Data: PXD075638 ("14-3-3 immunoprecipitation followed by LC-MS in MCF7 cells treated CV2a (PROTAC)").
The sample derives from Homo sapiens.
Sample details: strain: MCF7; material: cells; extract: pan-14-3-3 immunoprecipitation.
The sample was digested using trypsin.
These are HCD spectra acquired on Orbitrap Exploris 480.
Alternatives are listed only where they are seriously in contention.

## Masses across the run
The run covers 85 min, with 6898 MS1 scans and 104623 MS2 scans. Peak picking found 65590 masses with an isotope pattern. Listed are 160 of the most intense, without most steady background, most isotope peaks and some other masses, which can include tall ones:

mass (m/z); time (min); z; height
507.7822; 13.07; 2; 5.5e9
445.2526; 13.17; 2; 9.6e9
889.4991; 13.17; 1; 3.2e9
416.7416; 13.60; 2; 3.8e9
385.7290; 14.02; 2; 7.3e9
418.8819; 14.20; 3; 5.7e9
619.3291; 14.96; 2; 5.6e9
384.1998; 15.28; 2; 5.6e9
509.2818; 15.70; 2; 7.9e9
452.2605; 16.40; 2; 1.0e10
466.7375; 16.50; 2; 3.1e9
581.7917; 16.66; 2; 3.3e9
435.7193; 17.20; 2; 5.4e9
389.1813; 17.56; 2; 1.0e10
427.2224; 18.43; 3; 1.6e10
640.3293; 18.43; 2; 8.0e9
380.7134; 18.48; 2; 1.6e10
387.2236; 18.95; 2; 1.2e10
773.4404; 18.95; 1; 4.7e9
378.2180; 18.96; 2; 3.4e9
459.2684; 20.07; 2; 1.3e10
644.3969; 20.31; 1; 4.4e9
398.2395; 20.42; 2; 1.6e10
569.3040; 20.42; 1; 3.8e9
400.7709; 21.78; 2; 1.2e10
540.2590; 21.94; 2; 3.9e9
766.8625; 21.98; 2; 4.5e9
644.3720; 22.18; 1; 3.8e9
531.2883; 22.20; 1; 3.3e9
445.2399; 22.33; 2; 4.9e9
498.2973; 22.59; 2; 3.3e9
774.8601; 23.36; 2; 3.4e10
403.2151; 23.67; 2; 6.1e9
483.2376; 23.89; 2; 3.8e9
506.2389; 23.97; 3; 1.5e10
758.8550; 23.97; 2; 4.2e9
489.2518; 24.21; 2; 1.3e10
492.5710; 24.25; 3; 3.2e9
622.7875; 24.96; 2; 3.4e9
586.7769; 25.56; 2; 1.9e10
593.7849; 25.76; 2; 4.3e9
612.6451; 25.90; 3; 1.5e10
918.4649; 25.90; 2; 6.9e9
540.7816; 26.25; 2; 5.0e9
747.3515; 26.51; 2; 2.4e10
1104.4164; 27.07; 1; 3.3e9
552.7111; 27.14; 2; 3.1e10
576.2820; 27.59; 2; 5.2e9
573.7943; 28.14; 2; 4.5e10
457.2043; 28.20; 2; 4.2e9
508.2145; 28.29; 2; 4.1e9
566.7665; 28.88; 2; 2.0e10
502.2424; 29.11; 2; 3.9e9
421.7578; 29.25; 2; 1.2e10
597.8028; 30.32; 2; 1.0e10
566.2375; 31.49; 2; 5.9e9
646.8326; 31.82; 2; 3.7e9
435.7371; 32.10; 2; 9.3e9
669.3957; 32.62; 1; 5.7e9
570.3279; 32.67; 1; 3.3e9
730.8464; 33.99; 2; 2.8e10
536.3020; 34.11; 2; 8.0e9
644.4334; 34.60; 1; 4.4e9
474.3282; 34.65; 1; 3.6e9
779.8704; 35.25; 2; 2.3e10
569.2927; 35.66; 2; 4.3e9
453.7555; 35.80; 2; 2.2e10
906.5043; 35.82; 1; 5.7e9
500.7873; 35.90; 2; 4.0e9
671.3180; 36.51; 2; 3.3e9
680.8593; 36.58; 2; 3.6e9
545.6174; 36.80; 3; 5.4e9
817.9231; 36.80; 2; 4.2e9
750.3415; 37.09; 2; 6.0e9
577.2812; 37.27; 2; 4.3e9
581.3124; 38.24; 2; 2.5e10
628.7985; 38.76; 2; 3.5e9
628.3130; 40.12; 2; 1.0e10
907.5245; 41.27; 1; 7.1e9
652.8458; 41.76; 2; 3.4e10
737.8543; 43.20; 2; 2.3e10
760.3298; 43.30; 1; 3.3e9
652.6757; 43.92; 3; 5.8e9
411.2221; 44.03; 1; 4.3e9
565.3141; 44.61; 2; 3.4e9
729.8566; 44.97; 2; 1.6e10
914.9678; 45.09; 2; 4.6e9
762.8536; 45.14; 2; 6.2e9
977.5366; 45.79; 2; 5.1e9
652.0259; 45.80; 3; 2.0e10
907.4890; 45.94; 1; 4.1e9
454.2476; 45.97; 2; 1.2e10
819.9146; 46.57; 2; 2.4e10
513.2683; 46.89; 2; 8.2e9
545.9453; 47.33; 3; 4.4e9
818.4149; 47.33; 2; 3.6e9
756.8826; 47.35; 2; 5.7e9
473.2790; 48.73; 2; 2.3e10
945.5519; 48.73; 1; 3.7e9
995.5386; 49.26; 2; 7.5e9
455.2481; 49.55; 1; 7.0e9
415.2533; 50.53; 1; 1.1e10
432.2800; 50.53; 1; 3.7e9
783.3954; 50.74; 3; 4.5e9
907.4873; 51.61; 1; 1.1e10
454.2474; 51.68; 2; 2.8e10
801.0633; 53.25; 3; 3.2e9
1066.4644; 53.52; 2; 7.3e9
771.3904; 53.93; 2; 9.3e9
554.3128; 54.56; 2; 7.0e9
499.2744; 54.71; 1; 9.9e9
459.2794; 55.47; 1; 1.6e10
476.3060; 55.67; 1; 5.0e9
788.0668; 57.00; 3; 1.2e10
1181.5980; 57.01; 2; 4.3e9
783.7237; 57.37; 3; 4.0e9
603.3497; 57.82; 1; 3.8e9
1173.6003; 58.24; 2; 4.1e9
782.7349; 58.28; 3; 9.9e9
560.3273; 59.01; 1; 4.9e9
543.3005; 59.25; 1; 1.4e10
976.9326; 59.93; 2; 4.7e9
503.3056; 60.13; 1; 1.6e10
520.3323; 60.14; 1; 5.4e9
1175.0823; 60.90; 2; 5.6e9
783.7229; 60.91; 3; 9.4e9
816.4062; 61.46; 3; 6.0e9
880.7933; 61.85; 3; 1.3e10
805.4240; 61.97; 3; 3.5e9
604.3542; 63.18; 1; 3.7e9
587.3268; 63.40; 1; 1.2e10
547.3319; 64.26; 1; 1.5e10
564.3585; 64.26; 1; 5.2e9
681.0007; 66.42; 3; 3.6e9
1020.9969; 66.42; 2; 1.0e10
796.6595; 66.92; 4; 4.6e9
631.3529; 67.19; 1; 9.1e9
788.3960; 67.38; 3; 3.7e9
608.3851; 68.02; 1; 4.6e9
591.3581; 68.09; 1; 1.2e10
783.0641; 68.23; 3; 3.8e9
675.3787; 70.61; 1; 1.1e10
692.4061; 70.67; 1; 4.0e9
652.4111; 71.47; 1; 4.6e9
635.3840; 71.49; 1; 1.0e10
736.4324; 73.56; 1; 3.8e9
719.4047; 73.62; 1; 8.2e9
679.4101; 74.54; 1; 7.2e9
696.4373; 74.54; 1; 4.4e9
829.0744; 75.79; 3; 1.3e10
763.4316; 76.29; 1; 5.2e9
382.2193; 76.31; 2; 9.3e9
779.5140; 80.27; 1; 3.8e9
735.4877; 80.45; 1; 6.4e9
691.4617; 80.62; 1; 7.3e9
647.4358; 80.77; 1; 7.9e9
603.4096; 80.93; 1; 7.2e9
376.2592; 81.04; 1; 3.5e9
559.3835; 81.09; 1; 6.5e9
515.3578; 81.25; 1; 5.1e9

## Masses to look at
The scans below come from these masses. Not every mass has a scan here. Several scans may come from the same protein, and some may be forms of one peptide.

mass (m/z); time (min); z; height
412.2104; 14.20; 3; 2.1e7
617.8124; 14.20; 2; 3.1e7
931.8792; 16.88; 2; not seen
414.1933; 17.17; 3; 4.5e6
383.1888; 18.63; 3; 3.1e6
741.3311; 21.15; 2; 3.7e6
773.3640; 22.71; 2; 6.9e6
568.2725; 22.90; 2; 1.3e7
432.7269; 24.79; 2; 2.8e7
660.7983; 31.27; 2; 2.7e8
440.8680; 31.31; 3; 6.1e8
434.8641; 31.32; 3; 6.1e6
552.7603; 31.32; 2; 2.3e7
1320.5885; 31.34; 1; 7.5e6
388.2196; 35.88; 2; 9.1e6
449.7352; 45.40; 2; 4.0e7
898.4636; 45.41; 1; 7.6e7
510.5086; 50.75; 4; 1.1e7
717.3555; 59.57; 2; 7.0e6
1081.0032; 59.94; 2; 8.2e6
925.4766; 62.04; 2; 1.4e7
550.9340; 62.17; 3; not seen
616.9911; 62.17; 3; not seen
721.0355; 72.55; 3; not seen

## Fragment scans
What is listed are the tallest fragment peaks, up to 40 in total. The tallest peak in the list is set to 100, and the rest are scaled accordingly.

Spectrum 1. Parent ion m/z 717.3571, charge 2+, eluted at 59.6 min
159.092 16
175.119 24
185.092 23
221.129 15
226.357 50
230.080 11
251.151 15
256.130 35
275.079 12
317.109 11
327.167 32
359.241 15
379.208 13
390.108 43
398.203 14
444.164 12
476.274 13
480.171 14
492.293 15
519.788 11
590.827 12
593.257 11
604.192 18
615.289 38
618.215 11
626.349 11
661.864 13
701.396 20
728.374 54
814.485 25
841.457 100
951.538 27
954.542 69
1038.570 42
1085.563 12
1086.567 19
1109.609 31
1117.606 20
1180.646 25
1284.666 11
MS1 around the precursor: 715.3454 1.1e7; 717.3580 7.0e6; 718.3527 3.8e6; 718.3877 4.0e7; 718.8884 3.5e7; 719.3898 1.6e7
Peak assignments: 175.119 (y1) | 615.289 (y4) | 728.374 (y5) | 841.457 (y6) | 954.542 (y7) | 1117.606 (y8) | 230.080 (b3) | 317.109 (b4) | 480.171 (b5) | 593.257 (b6)
ID: GGDSYIILYNYR
Reliability: confident
Protein: Gelsolin (GSN, P06396)

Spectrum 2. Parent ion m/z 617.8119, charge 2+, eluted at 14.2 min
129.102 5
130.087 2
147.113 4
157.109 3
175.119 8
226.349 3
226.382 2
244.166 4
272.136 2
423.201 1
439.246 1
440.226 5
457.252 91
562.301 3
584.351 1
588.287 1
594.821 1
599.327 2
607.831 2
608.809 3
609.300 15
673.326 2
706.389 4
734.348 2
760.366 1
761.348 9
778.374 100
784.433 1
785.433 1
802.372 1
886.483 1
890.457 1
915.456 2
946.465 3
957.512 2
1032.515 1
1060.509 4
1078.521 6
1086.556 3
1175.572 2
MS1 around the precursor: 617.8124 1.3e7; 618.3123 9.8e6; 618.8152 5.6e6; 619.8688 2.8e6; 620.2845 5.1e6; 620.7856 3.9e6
Peak assignments: 175.119 (y1) | 457.252 (y4) | 673.326 (y6) | 802.372 (y7) | 915.456 (y8) | 1078.521 (y9) | 562.301 (b4) | 778.374 (b6) | 946.465 (b8) | 1060.509 (b9) | 157.109 (y1-H2O) | 272.136 (y2-NH3) | 439.246 (y4-H2O) | 440.226 (y4-NH3) | 760.366 (b6-H2O) | 761.348 (b6-NH3) | 1032.515 (a9) | 608.809 (precursor-H2O^2+) | 609.300 (precursor-NH3^2+)
ID: RYIETDPANR
Reliability: confident
Protein: Gelsolin (GSN, P06396)

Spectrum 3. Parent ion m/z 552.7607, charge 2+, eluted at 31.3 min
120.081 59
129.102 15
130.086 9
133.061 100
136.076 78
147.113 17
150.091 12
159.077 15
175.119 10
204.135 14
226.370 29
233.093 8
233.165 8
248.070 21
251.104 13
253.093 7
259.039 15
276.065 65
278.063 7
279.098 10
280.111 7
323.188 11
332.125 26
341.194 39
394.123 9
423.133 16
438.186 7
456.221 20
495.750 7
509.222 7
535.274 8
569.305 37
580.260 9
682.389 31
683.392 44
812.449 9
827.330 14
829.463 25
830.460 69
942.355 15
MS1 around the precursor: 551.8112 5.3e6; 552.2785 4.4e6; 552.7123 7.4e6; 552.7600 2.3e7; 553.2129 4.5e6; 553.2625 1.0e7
Peak assignments: 147.113 (y1) | 204.135 (y2) | 341.194 (y3) | 456.221 (y4) | 569.305 (y5) | 682.389 (y6) | 829.463 (y7) | 276.065 (b2) | 423.133 (b3) | 129.102 (y1-H2O) | 130.086 (y1-NH3) | 248.070 (a2) | 120.081 (imm. F)
ID: DC(cam)FILDHGK
Reliability: confident
Protein: Gelsolin (GSN, P06396)

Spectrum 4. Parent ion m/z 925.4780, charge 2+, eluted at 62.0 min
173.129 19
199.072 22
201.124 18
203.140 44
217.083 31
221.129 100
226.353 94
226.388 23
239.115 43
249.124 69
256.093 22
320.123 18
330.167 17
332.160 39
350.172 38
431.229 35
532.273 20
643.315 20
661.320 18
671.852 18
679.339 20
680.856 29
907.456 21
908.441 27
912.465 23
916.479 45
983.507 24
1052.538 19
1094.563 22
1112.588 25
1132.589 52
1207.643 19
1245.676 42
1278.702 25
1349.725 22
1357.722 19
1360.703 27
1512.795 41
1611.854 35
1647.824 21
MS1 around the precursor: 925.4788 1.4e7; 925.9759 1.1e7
Peak assignments: 1094.563 (y9) | 1207.643 (y10) | 1278.702 (y11) | 1349.725 (y12) | 1512.795 (y13) | 1611.854 (y14) | 239.115 (b2) | 643.315 (b6) | 916.479 (precursor-H2O^2+)
ID: HTVYAALQ(deam)DFSQVTLR
Reliability: possible
Alternatives: HTVYAALQDFSQ(deam)VTLR [unlikely]
The site of the modification is ambiguous.
Protein: Cytoplasmic FMR1-interacting protein 1 (CYFIP1, Q7L576), if the peptide is right

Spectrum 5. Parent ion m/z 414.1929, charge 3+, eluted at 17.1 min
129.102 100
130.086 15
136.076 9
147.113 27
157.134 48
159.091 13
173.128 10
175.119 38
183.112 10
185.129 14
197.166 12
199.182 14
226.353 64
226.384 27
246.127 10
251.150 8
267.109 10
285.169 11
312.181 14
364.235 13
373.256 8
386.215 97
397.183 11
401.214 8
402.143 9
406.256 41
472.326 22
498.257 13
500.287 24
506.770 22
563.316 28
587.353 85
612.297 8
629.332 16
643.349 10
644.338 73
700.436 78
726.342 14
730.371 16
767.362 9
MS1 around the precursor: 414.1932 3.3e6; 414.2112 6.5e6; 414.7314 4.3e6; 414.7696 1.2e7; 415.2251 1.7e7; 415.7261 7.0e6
Peak assignments: 175.119 (y1) | 312.181 (y2) | 498.257 (y3) | 612.297 (y4) | 726.342 (y5) | 402.143 (b4) | 159.091 (imm. W)
ID: PGSC(cam)INNWHR
Reliability: probable
Protein: Semaphorin-4C (SEMA4C, Q9C0C4)

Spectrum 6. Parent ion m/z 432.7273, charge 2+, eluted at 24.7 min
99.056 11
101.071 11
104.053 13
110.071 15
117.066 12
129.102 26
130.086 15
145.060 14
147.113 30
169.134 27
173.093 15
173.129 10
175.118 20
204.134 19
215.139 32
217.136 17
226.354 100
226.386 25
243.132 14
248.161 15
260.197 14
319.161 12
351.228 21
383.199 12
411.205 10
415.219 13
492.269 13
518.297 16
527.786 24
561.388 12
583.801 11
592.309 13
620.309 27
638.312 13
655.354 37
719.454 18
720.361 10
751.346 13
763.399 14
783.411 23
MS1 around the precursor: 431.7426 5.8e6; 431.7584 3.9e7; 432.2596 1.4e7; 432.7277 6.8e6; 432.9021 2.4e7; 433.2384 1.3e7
Peak assignments: 147.113 (y1) | 248.161 (y2) | 763.399 (y7) | 173.093 (b2) | 129.102 (y1-H2O) | 130.086 (y1-NH3)
ID: TASD(-h2o)FITK
Reliability: unlikely
Alternatives: TAS(-h2o)DFITK [unlikely]
The site of the modification is ambiguous.
Protein: Gelsolin (GSN, P06396), if the peptide is right

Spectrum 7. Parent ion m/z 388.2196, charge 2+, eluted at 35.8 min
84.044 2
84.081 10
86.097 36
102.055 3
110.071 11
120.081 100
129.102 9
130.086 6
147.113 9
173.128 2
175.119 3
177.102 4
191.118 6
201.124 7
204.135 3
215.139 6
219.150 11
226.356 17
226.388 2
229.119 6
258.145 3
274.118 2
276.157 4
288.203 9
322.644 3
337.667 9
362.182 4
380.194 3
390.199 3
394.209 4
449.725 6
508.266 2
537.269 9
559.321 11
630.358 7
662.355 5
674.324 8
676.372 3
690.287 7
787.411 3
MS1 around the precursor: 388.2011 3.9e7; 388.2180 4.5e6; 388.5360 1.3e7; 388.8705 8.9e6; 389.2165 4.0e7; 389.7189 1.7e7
Peak assignments: 147.113 (y1) | 204.135 (y2) | 201.124 (b2) | 258.145 (b3) | 129.102 (y1-H2O) | 130.086 (y1-NH3) | 173.128 (a2) | 84.081 (imm. K-NH3) | 86.097 (imm. L/I)
ID: SIGLSNGK
Reliability: probable
Protein: Pleckstrin homology domain-containing family M member 3 (PLEKHM3, Q6ZWE6)
Another precursor seems to contribute: FVEIHFNEK/3 at m/z 388.20, with 276.157 (y2) | 390.199 (y3) | 537.269 (y4) | 674.324 (y5) | 787.411 (y6)

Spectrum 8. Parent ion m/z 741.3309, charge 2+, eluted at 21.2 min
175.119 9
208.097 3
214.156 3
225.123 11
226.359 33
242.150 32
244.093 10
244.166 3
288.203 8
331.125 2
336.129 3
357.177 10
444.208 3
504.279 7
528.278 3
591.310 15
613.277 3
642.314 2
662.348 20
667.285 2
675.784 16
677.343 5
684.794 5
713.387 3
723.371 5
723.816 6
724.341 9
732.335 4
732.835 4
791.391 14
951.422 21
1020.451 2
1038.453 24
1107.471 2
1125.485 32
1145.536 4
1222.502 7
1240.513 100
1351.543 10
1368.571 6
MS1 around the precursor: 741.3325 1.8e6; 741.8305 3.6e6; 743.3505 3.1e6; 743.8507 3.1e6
Peak assignments: 175.119 (y1) | 288.203 (y2) | 504.279 (y4) | 591.310 (y5) | 662.348 (y6) | 791.391 (y7) | 951.422 (y8) | 1038.453 (y9) | 1125.485 (y10) | 1240.513 (y11) | 1368.571 (y12) | 684.794 (y12^2+) | 242.150 (b2) | 357.177 (b3) | 444.208 (b4) | 1020.451 (y9-H2O) | 1107.471 (y10-H2O) | 1222.502 (y11-H2O) | 1351.543 (y12-NH3) | 675.784 (y12-H2O^2+) | 225.123 (b2-NH3) | 214.156 (a2) | 244.093 (int. QD) | 331.125 (int. QDS)
ID: IQDSSC(cam)EASSELR
Reliability: confident
Protein: KN motif and ankyrin repeat domain-containing protein 1 (KANK1, Q14678)

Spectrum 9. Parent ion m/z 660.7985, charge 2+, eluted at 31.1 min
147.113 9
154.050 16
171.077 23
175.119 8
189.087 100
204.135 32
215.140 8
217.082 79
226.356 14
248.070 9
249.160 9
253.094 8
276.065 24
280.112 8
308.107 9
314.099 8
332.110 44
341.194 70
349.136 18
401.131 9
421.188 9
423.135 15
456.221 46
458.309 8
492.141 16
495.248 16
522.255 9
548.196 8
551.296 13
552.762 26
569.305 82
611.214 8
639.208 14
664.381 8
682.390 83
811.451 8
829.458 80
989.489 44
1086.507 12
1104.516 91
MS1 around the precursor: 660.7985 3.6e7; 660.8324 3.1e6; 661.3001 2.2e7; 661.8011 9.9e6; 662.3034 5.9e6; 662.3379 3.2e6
Compared with scan 3, the neutral mass is about 216.08 Da heavier. The peaks in common include scan 3's y1, y2, y3, y4, y5, y6 and y7. Moved by the same mass: scan 3's b2 to 492.141 (b4 here), b3 to 639.208 (b5 here).
Peak assignments: 147.113 (y1) | 204.135 (y2) | 341.194 (y3) | 456.221 (y4) | 569.305 (y5) | 682.390 (y6) | 829.458 (y7) | 989.489 (y8) | 495.248 (y8^2+) | 1104.516 (y9) | 552.762 (y9^2+) | 217.082 (b2) | 332.110 (b3) | 492.141 (b4) | 639.208 (b5) | 551.296 (y5-H2O) | 664.381 (y6-H2O) | 811.451 (y7-H2O) | 1086.507 (y9-H2O) | 314.099 (b3-H2O) | 189.087 (a2) | 611.214 (a5) | 248.070 (int. DC(cam)-CO) | 253.094 (int. DH) | 276.065 (int. DC(cam)) | 280.112 (int. C(cam)F-CO) | 308.107 (int. C(cam)F) | 423.135 (int. DC(cam)F)
ID: SEDC(cam)FILDHGK
Reliability: confident
Protein: Gelsolin (GSN, P06396)

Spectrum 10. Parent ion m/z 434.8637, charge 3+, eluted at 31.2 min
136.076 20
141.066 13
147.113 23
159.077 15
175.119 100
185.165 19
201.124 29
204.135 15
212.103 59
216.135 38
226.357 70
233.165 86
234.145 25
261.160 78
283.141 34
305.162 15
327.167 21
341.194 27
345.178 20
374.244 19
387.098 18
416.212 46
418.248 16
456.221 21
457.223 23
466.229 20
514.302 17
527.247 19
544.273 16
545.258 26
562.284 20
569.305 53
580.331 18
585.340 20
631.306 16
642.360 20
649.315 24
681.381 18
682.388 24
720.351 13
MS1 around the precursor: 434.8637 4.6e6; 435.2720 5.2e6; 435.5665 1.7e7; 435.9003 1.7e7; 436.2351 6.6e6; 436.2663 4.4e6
Peak assignments: 147.113 (y1) | 204.135 (y2) | 341.194 (y3) | 456.221 (y4) | 569.305 (y5) | 682.388 (y6)
ID: SED(-h2o)C(cam)FILDHGK
Reliability: unlikely
Alternatives: S(-h2o)EDC(cam)FILDHGK [unlikely]; SE(-h2o)DC(cam)FILDHGK [unlikely]
The site of the modification is ambiguous.
Protein: Gelsolin (GSN, P06396), if the peptide is right

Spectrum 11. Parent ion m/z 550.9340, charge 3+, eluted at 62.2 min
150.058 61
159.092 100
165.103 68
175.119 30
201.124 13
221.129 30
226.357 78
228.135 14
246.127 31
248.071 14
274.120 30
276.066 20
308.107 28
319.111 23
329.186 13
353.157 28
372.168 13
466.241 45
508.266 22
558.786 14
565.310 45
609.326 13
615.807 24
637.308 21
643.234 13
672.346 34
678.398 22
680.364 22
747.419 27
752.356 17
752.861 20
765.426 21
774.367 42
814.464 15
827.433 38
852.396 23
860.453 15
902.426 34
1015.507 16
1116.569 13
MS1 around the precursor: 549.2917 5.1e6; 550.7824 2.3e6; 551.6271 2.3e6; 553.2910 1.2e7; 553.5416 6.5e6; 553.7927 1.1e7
Peak assignments: 175.119 (y1) | 508.266 (y3) | 637.308 (y4) | 774.367 (y5) | 902.426 (y6) | 1015.507 (y7) | 1116.569 (y8) | 558.786 (y8^2+) | 615.807 (y9^2+) | 672.346 (y10^2+) | 752.356 (y11^2+) | 308.107 (b2) | 246.127 (y3-NH3^2+) | 159.092 (imm. W) | 752.861 (y11^2+ isotope)
ID: FC(cam)LNTLQHEWFR
Reliability: confident
Protein: KN motif and ankyrin repeat domain-containing protein 1 (KANK1, Q14678)

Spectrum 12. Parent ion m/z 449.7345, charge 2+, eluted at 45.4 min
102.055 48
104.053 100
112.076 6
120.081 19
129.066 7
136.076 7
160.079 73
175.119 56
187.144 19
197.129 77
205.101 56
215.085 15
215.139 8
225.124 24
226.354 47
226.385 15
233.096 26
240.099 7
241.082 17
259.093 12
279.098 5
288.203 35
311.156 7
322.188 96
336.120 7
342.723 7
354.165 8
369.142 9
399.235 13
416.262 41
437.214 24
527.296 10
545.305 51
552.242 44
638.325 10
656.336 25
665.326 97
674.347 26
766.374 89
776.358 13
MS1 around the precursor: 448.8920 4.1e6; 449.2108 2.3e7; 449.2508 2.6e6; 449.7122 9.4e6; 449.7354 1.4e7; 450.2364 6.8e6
Peak assignments: 175.119 (y1) | 288.203 (y2) | 416.262 (y3) | 545.305 (y4) | 674.347 (y5) | 225.124 (b2) | 354.165 (b3) | 399.235 (y3-NH3) | 527.296 (y4-H2O) | 656.336 (y5-H2O) | 197.129 (a2) | 102.055 (imm. E)
ID: (pyro)-QLEEQLR
Reliability: probable
Protein: Isoform 10 of Tropomyosin alpha-1 chain (TPM1, P09493-10) (or a close relative)

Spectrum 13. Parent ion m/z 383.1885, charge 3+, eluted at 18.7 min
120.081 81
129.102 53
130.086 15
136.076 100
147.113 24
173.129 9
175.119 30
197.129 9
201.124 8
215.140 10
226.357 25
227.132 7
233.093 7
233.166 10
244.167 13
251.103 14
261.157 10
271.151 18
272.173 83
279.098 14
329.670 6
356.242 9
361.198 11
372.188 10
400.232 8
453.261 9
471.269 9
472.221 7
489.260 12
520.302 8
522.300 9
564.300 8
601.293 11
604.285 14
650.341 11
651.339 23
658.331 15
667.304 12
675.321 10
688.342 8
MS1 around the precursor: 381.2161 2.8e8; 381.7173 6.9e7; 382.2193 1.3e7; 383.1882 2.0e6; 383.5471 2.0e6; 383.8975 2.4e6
Peak assignments: 147.113 (y1) | 658.331 (y5) | 329.670 (y5^2+) | 261.157 (b2) | 129.102 (y1-H2O) | 130.086 (y1-NH3) | 472.221 (b4-H2O) | 233.166 (a2) | 120.081 (imm. F) | 136.076 (imm. Y)
ID: FLDNPHYNK
Reliability: probable
Protein: Eukaryotic translation initiation factor 2-alpha kinase 3 (EIF2AK3, Q9NZJ5)
Another precursor seems to contribute: RNLSADQWR/3 at m/z 382.53, with 175.119 (y1) | 271.151 (b2) | 361.198 (y2) | 471.269 (b4) | 489.260 (y3) | 604.285 (y4) | 675.321 (y5)

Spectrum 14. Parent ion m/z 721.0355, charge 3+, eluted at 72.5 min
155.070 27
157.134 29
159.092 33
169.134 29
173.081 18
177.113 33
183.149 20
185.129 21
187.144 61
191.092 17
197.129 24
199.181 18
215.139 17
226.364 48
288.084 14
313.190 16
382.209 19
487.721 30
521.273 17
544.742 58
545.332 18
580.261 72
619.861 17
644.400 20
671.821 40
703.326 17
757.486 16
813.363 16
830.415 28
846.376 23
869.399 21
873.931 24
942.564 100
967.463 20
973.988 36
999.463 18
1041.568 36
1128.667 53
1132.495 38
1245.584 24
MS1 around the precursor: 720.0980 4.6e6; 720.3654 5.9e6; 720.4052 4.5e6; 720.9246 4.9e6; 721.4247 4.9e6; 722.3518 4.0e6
Peak assignments: 830.415 (y14^2+) | 873.931 (y15^2+) | 973.988 (y17^2+) | 215.139 (b2) | 197.129 (b2-H2O) | 187.144 (a2)
ID: TLSISPLSDHSFDLQTMIR
Reliability: possible
Protein: Transcriptional activator GLI3 (GLI3, P10071), if the peptide is right

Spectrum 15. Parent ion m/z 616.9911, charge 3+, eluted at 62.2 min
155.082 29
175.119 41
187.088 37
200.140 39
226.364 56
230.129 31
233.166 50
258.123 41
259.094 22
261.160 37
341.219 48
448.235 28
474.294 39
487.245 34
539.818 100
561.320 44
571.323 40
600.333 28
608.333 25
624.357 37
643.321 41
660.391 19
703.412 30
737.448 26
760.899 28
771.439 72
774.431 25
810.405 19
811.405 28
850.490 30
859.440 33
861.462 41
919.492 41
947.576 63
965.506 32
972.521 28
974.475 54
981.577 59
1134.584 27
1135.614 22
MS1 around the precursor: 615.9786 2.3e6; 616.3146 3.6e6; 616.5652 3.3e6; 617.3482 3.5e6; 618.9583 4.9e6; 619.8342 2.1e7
Peak assignments: 175.119 (y1) | 703.412 (y6) | 965.506 (y8) | 643.321 (b6)
ID: HTVYAALQDFSQVTLR
Reliability: probable
Protein: Cytoplasmic FMR1-interacting protein 1 (CYFIP1, Q7L576)
Another precursor seems to contribute: EELSNVLAAMR/2 at m/z 616.82, with 259.094 (b2) | 448.235 (y4) | 561.320 (y5) | 660.391 (y6) | 774.431 (y7) | 861.462 (y8)

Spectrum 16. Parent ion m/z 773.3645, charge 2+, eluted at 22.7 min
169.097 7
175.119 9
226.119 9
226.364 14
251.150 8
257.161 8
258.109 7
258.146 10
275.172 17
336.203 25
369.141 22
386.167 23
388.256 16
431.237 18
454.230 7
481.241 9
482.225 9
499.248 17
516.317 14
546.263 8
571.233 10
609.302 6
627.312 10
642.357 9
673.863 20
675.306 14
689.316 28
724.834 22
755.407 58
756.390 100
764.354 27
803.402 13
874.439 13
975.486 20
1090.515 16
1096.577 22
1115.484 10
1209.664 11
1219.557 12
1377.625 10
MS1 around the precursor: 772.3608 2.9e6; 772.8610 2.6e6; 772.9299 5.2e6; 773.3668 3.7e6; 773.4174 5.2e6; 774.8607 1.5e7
Peak assignments: 175.119 (y1) | 431.237 (y4) | 546.263 (y5) | 675.306 (y6) | 803.402 (y7) | 874.439 (y8) | 975.486 (y9) | 1090.515 (y10) | 1219.557 (y11) | 1377.625 (y13) | 689.316 (y13^2+) | 724.834 (y14^2+) | 169.097 (b2) | 226.119 (b3) | 571.233 (b6) | 1115.484 (b11) | 764.354 (precursor-H2O^2+) | 258.109 (int. DAA)
ID: PAGTEDTAKEDAANR
Reliability: confident
Protein: Gelsolin (GSN, P06396)

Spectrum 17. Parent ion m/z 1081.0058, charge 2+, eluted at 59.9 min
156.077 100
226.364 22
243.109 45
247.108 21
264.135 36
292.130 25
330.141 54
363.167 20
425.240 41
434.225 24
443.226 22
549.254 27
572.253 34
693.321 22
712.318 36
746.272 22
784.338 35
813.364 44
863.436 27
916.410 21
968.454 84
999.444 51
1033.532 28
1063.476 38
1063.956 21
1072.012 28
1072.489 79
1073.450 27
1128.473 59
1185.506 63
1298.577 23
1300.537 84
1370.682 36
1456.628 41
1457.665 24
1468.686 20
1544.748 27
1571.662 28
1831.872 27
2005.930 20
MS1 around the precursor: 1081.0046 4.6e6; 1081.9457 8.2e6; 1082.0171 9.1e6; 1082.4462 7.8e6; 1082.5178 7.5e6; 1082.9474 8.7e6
Peak assignments: 156.077 (y1) | 243.109 (y2) | 330.141 (y3) | 443.226 (y4) | 693.321 (y6) | 1033.532 (y10) | 572.253 (b4) | 784.338 (b6) | 1128.473 (b9) | 1298.577 (b11) | 1468.686 (b13) | 1831.872 (b16) | 2005.930 (b18) | 1072.489 (precursor-NH3^2+)
ID: NWRDPDQTDGLGLSYLSSH
Reliability: confident
Protein: Gelsolin (GSN, P06396)

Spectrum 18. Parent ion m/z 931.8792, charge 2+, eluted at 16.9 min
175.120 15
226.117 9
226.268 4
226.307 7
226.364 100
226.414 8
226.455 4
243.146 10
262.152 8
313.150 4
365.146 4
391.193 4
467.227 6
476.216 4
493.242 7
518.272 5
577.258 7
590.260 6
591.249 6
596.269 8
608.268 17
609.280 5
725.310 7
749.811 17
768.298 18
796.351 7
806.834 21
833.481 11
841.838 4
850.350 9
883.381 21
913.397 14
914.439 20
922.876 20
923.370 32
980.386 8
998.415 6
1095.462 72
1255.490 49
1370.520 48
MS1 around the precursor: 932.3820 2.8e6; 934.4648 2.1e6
Peak assignments: 175.120 (y1) | 467.227 (y3) | 596.269 (y4) | 725.310 (y5) | 796.351 (y6) | 883.381 (y7) | 998.415 (y8) | 1095.462 (y9) | 1255.490 (y10) | 1370.520 (y11) | 749.811 (y12^2+) | 806.834 (y13^2+) | 850.350 (y14^2+) | 365.146 (b3) | 493.242 (b4) | 608.268 (b5) | 768.298 (b6) | 980.386 (b8) | 841.838 (y14-NH3^2+) | 476.216 (b4-NH3) | 590.260 (b5-H2O) | 922.876 (precursor-H2O^2+) | 923.370 (precursor-NH3^2+) | 243.146 (int. NK)
ID: YSNKDC(cam)PDSAEEYER
Reliability: confident
Protein: Cytoplasmic FMR1-interacting protein 1 (CYFIP1, Q7L576)

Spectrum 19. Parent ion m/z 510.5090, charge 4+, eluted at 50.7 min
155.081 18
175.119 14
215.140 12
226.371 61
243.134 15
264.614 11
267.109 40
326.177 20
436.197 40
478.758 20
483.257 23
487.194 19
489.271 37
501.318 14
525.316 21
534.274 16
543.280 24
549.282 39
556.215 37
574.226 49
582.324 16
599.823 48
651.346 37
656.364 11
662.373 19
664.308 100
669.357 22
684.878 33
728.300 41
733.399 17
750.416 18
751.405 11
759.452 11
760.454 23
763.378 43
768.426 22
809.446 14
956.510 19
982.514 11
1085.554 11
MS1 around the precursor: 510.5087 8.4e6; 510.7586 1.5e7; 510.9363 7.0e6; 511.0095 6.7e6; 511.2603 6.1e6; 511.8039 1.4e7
Peak assignments: 525.316 (y4) | 662.373 (y5) | 809.446 (y6) | 956.510 (y7) | 478.758 (y7^2+) | 1085.554 (y8) | 543.280 (y8^2+) | 599.823 (y9^2+) | 656.364 (y10^2+) | 684.878 (y11^2+) | 733.399 (y12^2+) | 489.271 (y12^3+) | 267.109 (b2) | 487.194 (b4) | 574.226 (b5) | 728.300 (b7) | 534.274 (y8-H2O^2+) | 556.215 (b5-H2O) | 155.081 (int. PG) | 215.140 (int. LE-CO) | 243.134 (int. LE)
ID: HEYGSPGILEFFHHQLK
Reliability: confident
Protein: Cytoplasmic FMR1-interacting protein 1 (CYFIP1, Q7L576) (or a close relative)
Another precursor seems to contribute: VPTANVSVVDLTC(cam)R/3 at m/z 510.94, with 175.119 (y1) | 436.197 (y3) | 483.257 (b5) | 549.282 (y4) | 582.324 (b6) | 664.308 (y5) | 669.357 (b7) | 763.378 (y6) | 768.426 (b8) | 982.514 (b10)

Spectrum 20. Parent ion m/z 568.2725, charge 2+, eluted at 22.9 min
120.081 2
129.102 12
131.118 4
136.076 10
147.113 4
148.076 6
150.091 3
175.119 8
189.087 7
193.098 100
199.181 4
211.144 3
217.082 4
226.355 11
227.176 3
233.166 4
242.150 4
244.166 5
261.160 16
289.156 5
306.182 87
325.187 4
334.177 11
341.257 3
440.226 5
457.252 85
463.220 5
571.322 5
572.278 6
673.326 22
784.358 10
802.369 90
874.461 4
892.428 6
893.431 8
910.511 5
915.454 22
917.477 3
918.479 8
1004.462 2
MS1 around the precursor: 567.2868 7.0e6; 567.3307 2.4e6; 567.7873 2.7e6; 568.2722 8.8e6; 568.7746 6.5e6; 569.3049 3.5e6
Against scan 2, the neutral mass is about 99.08 Da lighter. Recurring here: that scan's y1, y4, y6, y7 and y8. Shifted by that mass: scan 2's b4 to 463.220 (b3 here).
Peak assignments: 175.119 (y1) | 457.252 (y4) | 572.278 (y5) | 673.326 (y6) | 802.369 (y7) | 915.454 (y8) | 334.177 (b2) | 463.220 (b3) | 440.226 (y4-NH3) | 784.358 (y7-H2O) | 193.098 (a1) | 306.182 (a2) | 189.087 (int. TD-CO) | 217.082 (int. TD) | 136.076 (imm. Y)
ID: (cam)-YIETDPANR
Reliability: probable
Protein: Gelsolin (GSN, P06396)

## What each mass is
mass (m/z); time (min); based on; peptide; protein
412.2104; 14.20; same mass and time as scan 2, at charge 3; RYIETDPANR; GSN
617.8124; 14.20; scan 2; RYIETDPANR; GSN
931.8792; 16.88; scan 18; YSNKDC(cam)PDSAEEYER; CYFIP1
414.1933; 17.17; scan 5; PGSC(cam)INNWHR; SEMA4C
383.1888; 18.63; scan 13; FLDNPHYNK; EIF2AK3
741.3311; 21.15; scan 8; IQDSSC(cam)EASSELR; KANK1
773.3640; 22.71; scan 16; PAGTEDTAKEDAANR; GSN
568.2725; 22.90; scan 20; (cam)-YIETDPANR; GSN
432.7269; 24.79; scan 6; TASD(-h2o)FITK (only a guess); GSN, if the peptide is right
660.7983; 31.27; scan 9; SEDC(cam)FILDHGK; GSN
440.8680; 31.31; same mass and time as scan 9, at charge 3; SEDC(cam)FILDHGK; GSN
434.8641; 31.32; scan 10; SED(-h2o)C(cam)FILDHGK (only a guess); GSN, if the peptide is right
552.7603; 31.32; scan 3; DC(cam)FILDHGK; GSN
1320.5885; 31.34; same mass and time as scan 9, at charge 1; SEDC(cam)FILDHGK; GSN
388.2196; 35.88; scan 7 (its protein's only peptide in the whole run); SIGLSNGK; PLEKHM3 (rests on one peptide)
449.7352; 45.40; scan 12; (pyro)-QLEEQLR; TPM1 (or a close relative)
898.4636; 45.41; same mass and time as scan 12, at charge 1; (pyro)-QLEEQLR; TPM1 (or a close relative)
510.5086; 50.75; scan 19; HEYGSPGILEFFHHQLK; CYFIP1 (or a close relative)
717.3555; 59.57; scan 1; GGDSYIILYNYR; GSN
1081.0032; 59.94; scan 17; NWRDPDQTDGLGLSYLSSH; GSN
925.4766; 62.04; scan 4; HTVYAALQ(deam)DFSQVTLR (only a guess); CYFIP1, if the peptide is right
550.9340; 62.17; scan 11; FC(cam)LNTLQHEWFR; KANK1
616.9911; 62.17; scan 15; HTVYAALQDFSQVTLR; CYFIP1
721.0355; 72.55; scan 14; TLSISPLSDHSFDLQTMIR (uncertain); GLI3, if the peptide is right

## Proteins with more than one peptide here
- Scans 1, 2, 3, 9, 16, 17 and 20: 7 peptides of Gelsolin (GSN, P06396). These scans cover residues 281-295, 328-338, 395-413, 470-481 and 729-738 of its 782 residues. Scans 6 and 10 may belong here too.
- Scans 8 and 11: 2 peptides of KN motif and ankyrin repeat domain-containing protein 1 (KANK1, Q14678). These scans cover residues 381-393 and 1113-1124 of its 1352 residues.
- Scans 15, 18 and 19: 3 peptides of Cytoplasmic FMR1-interacting protein 1 (CYFIP1, Q7L576). These scans cover residues 423-437, 478-493 and 965-981 of its 1253 residues. 1 of the peptides could also come from a close relative. Scan 4 may belong here too.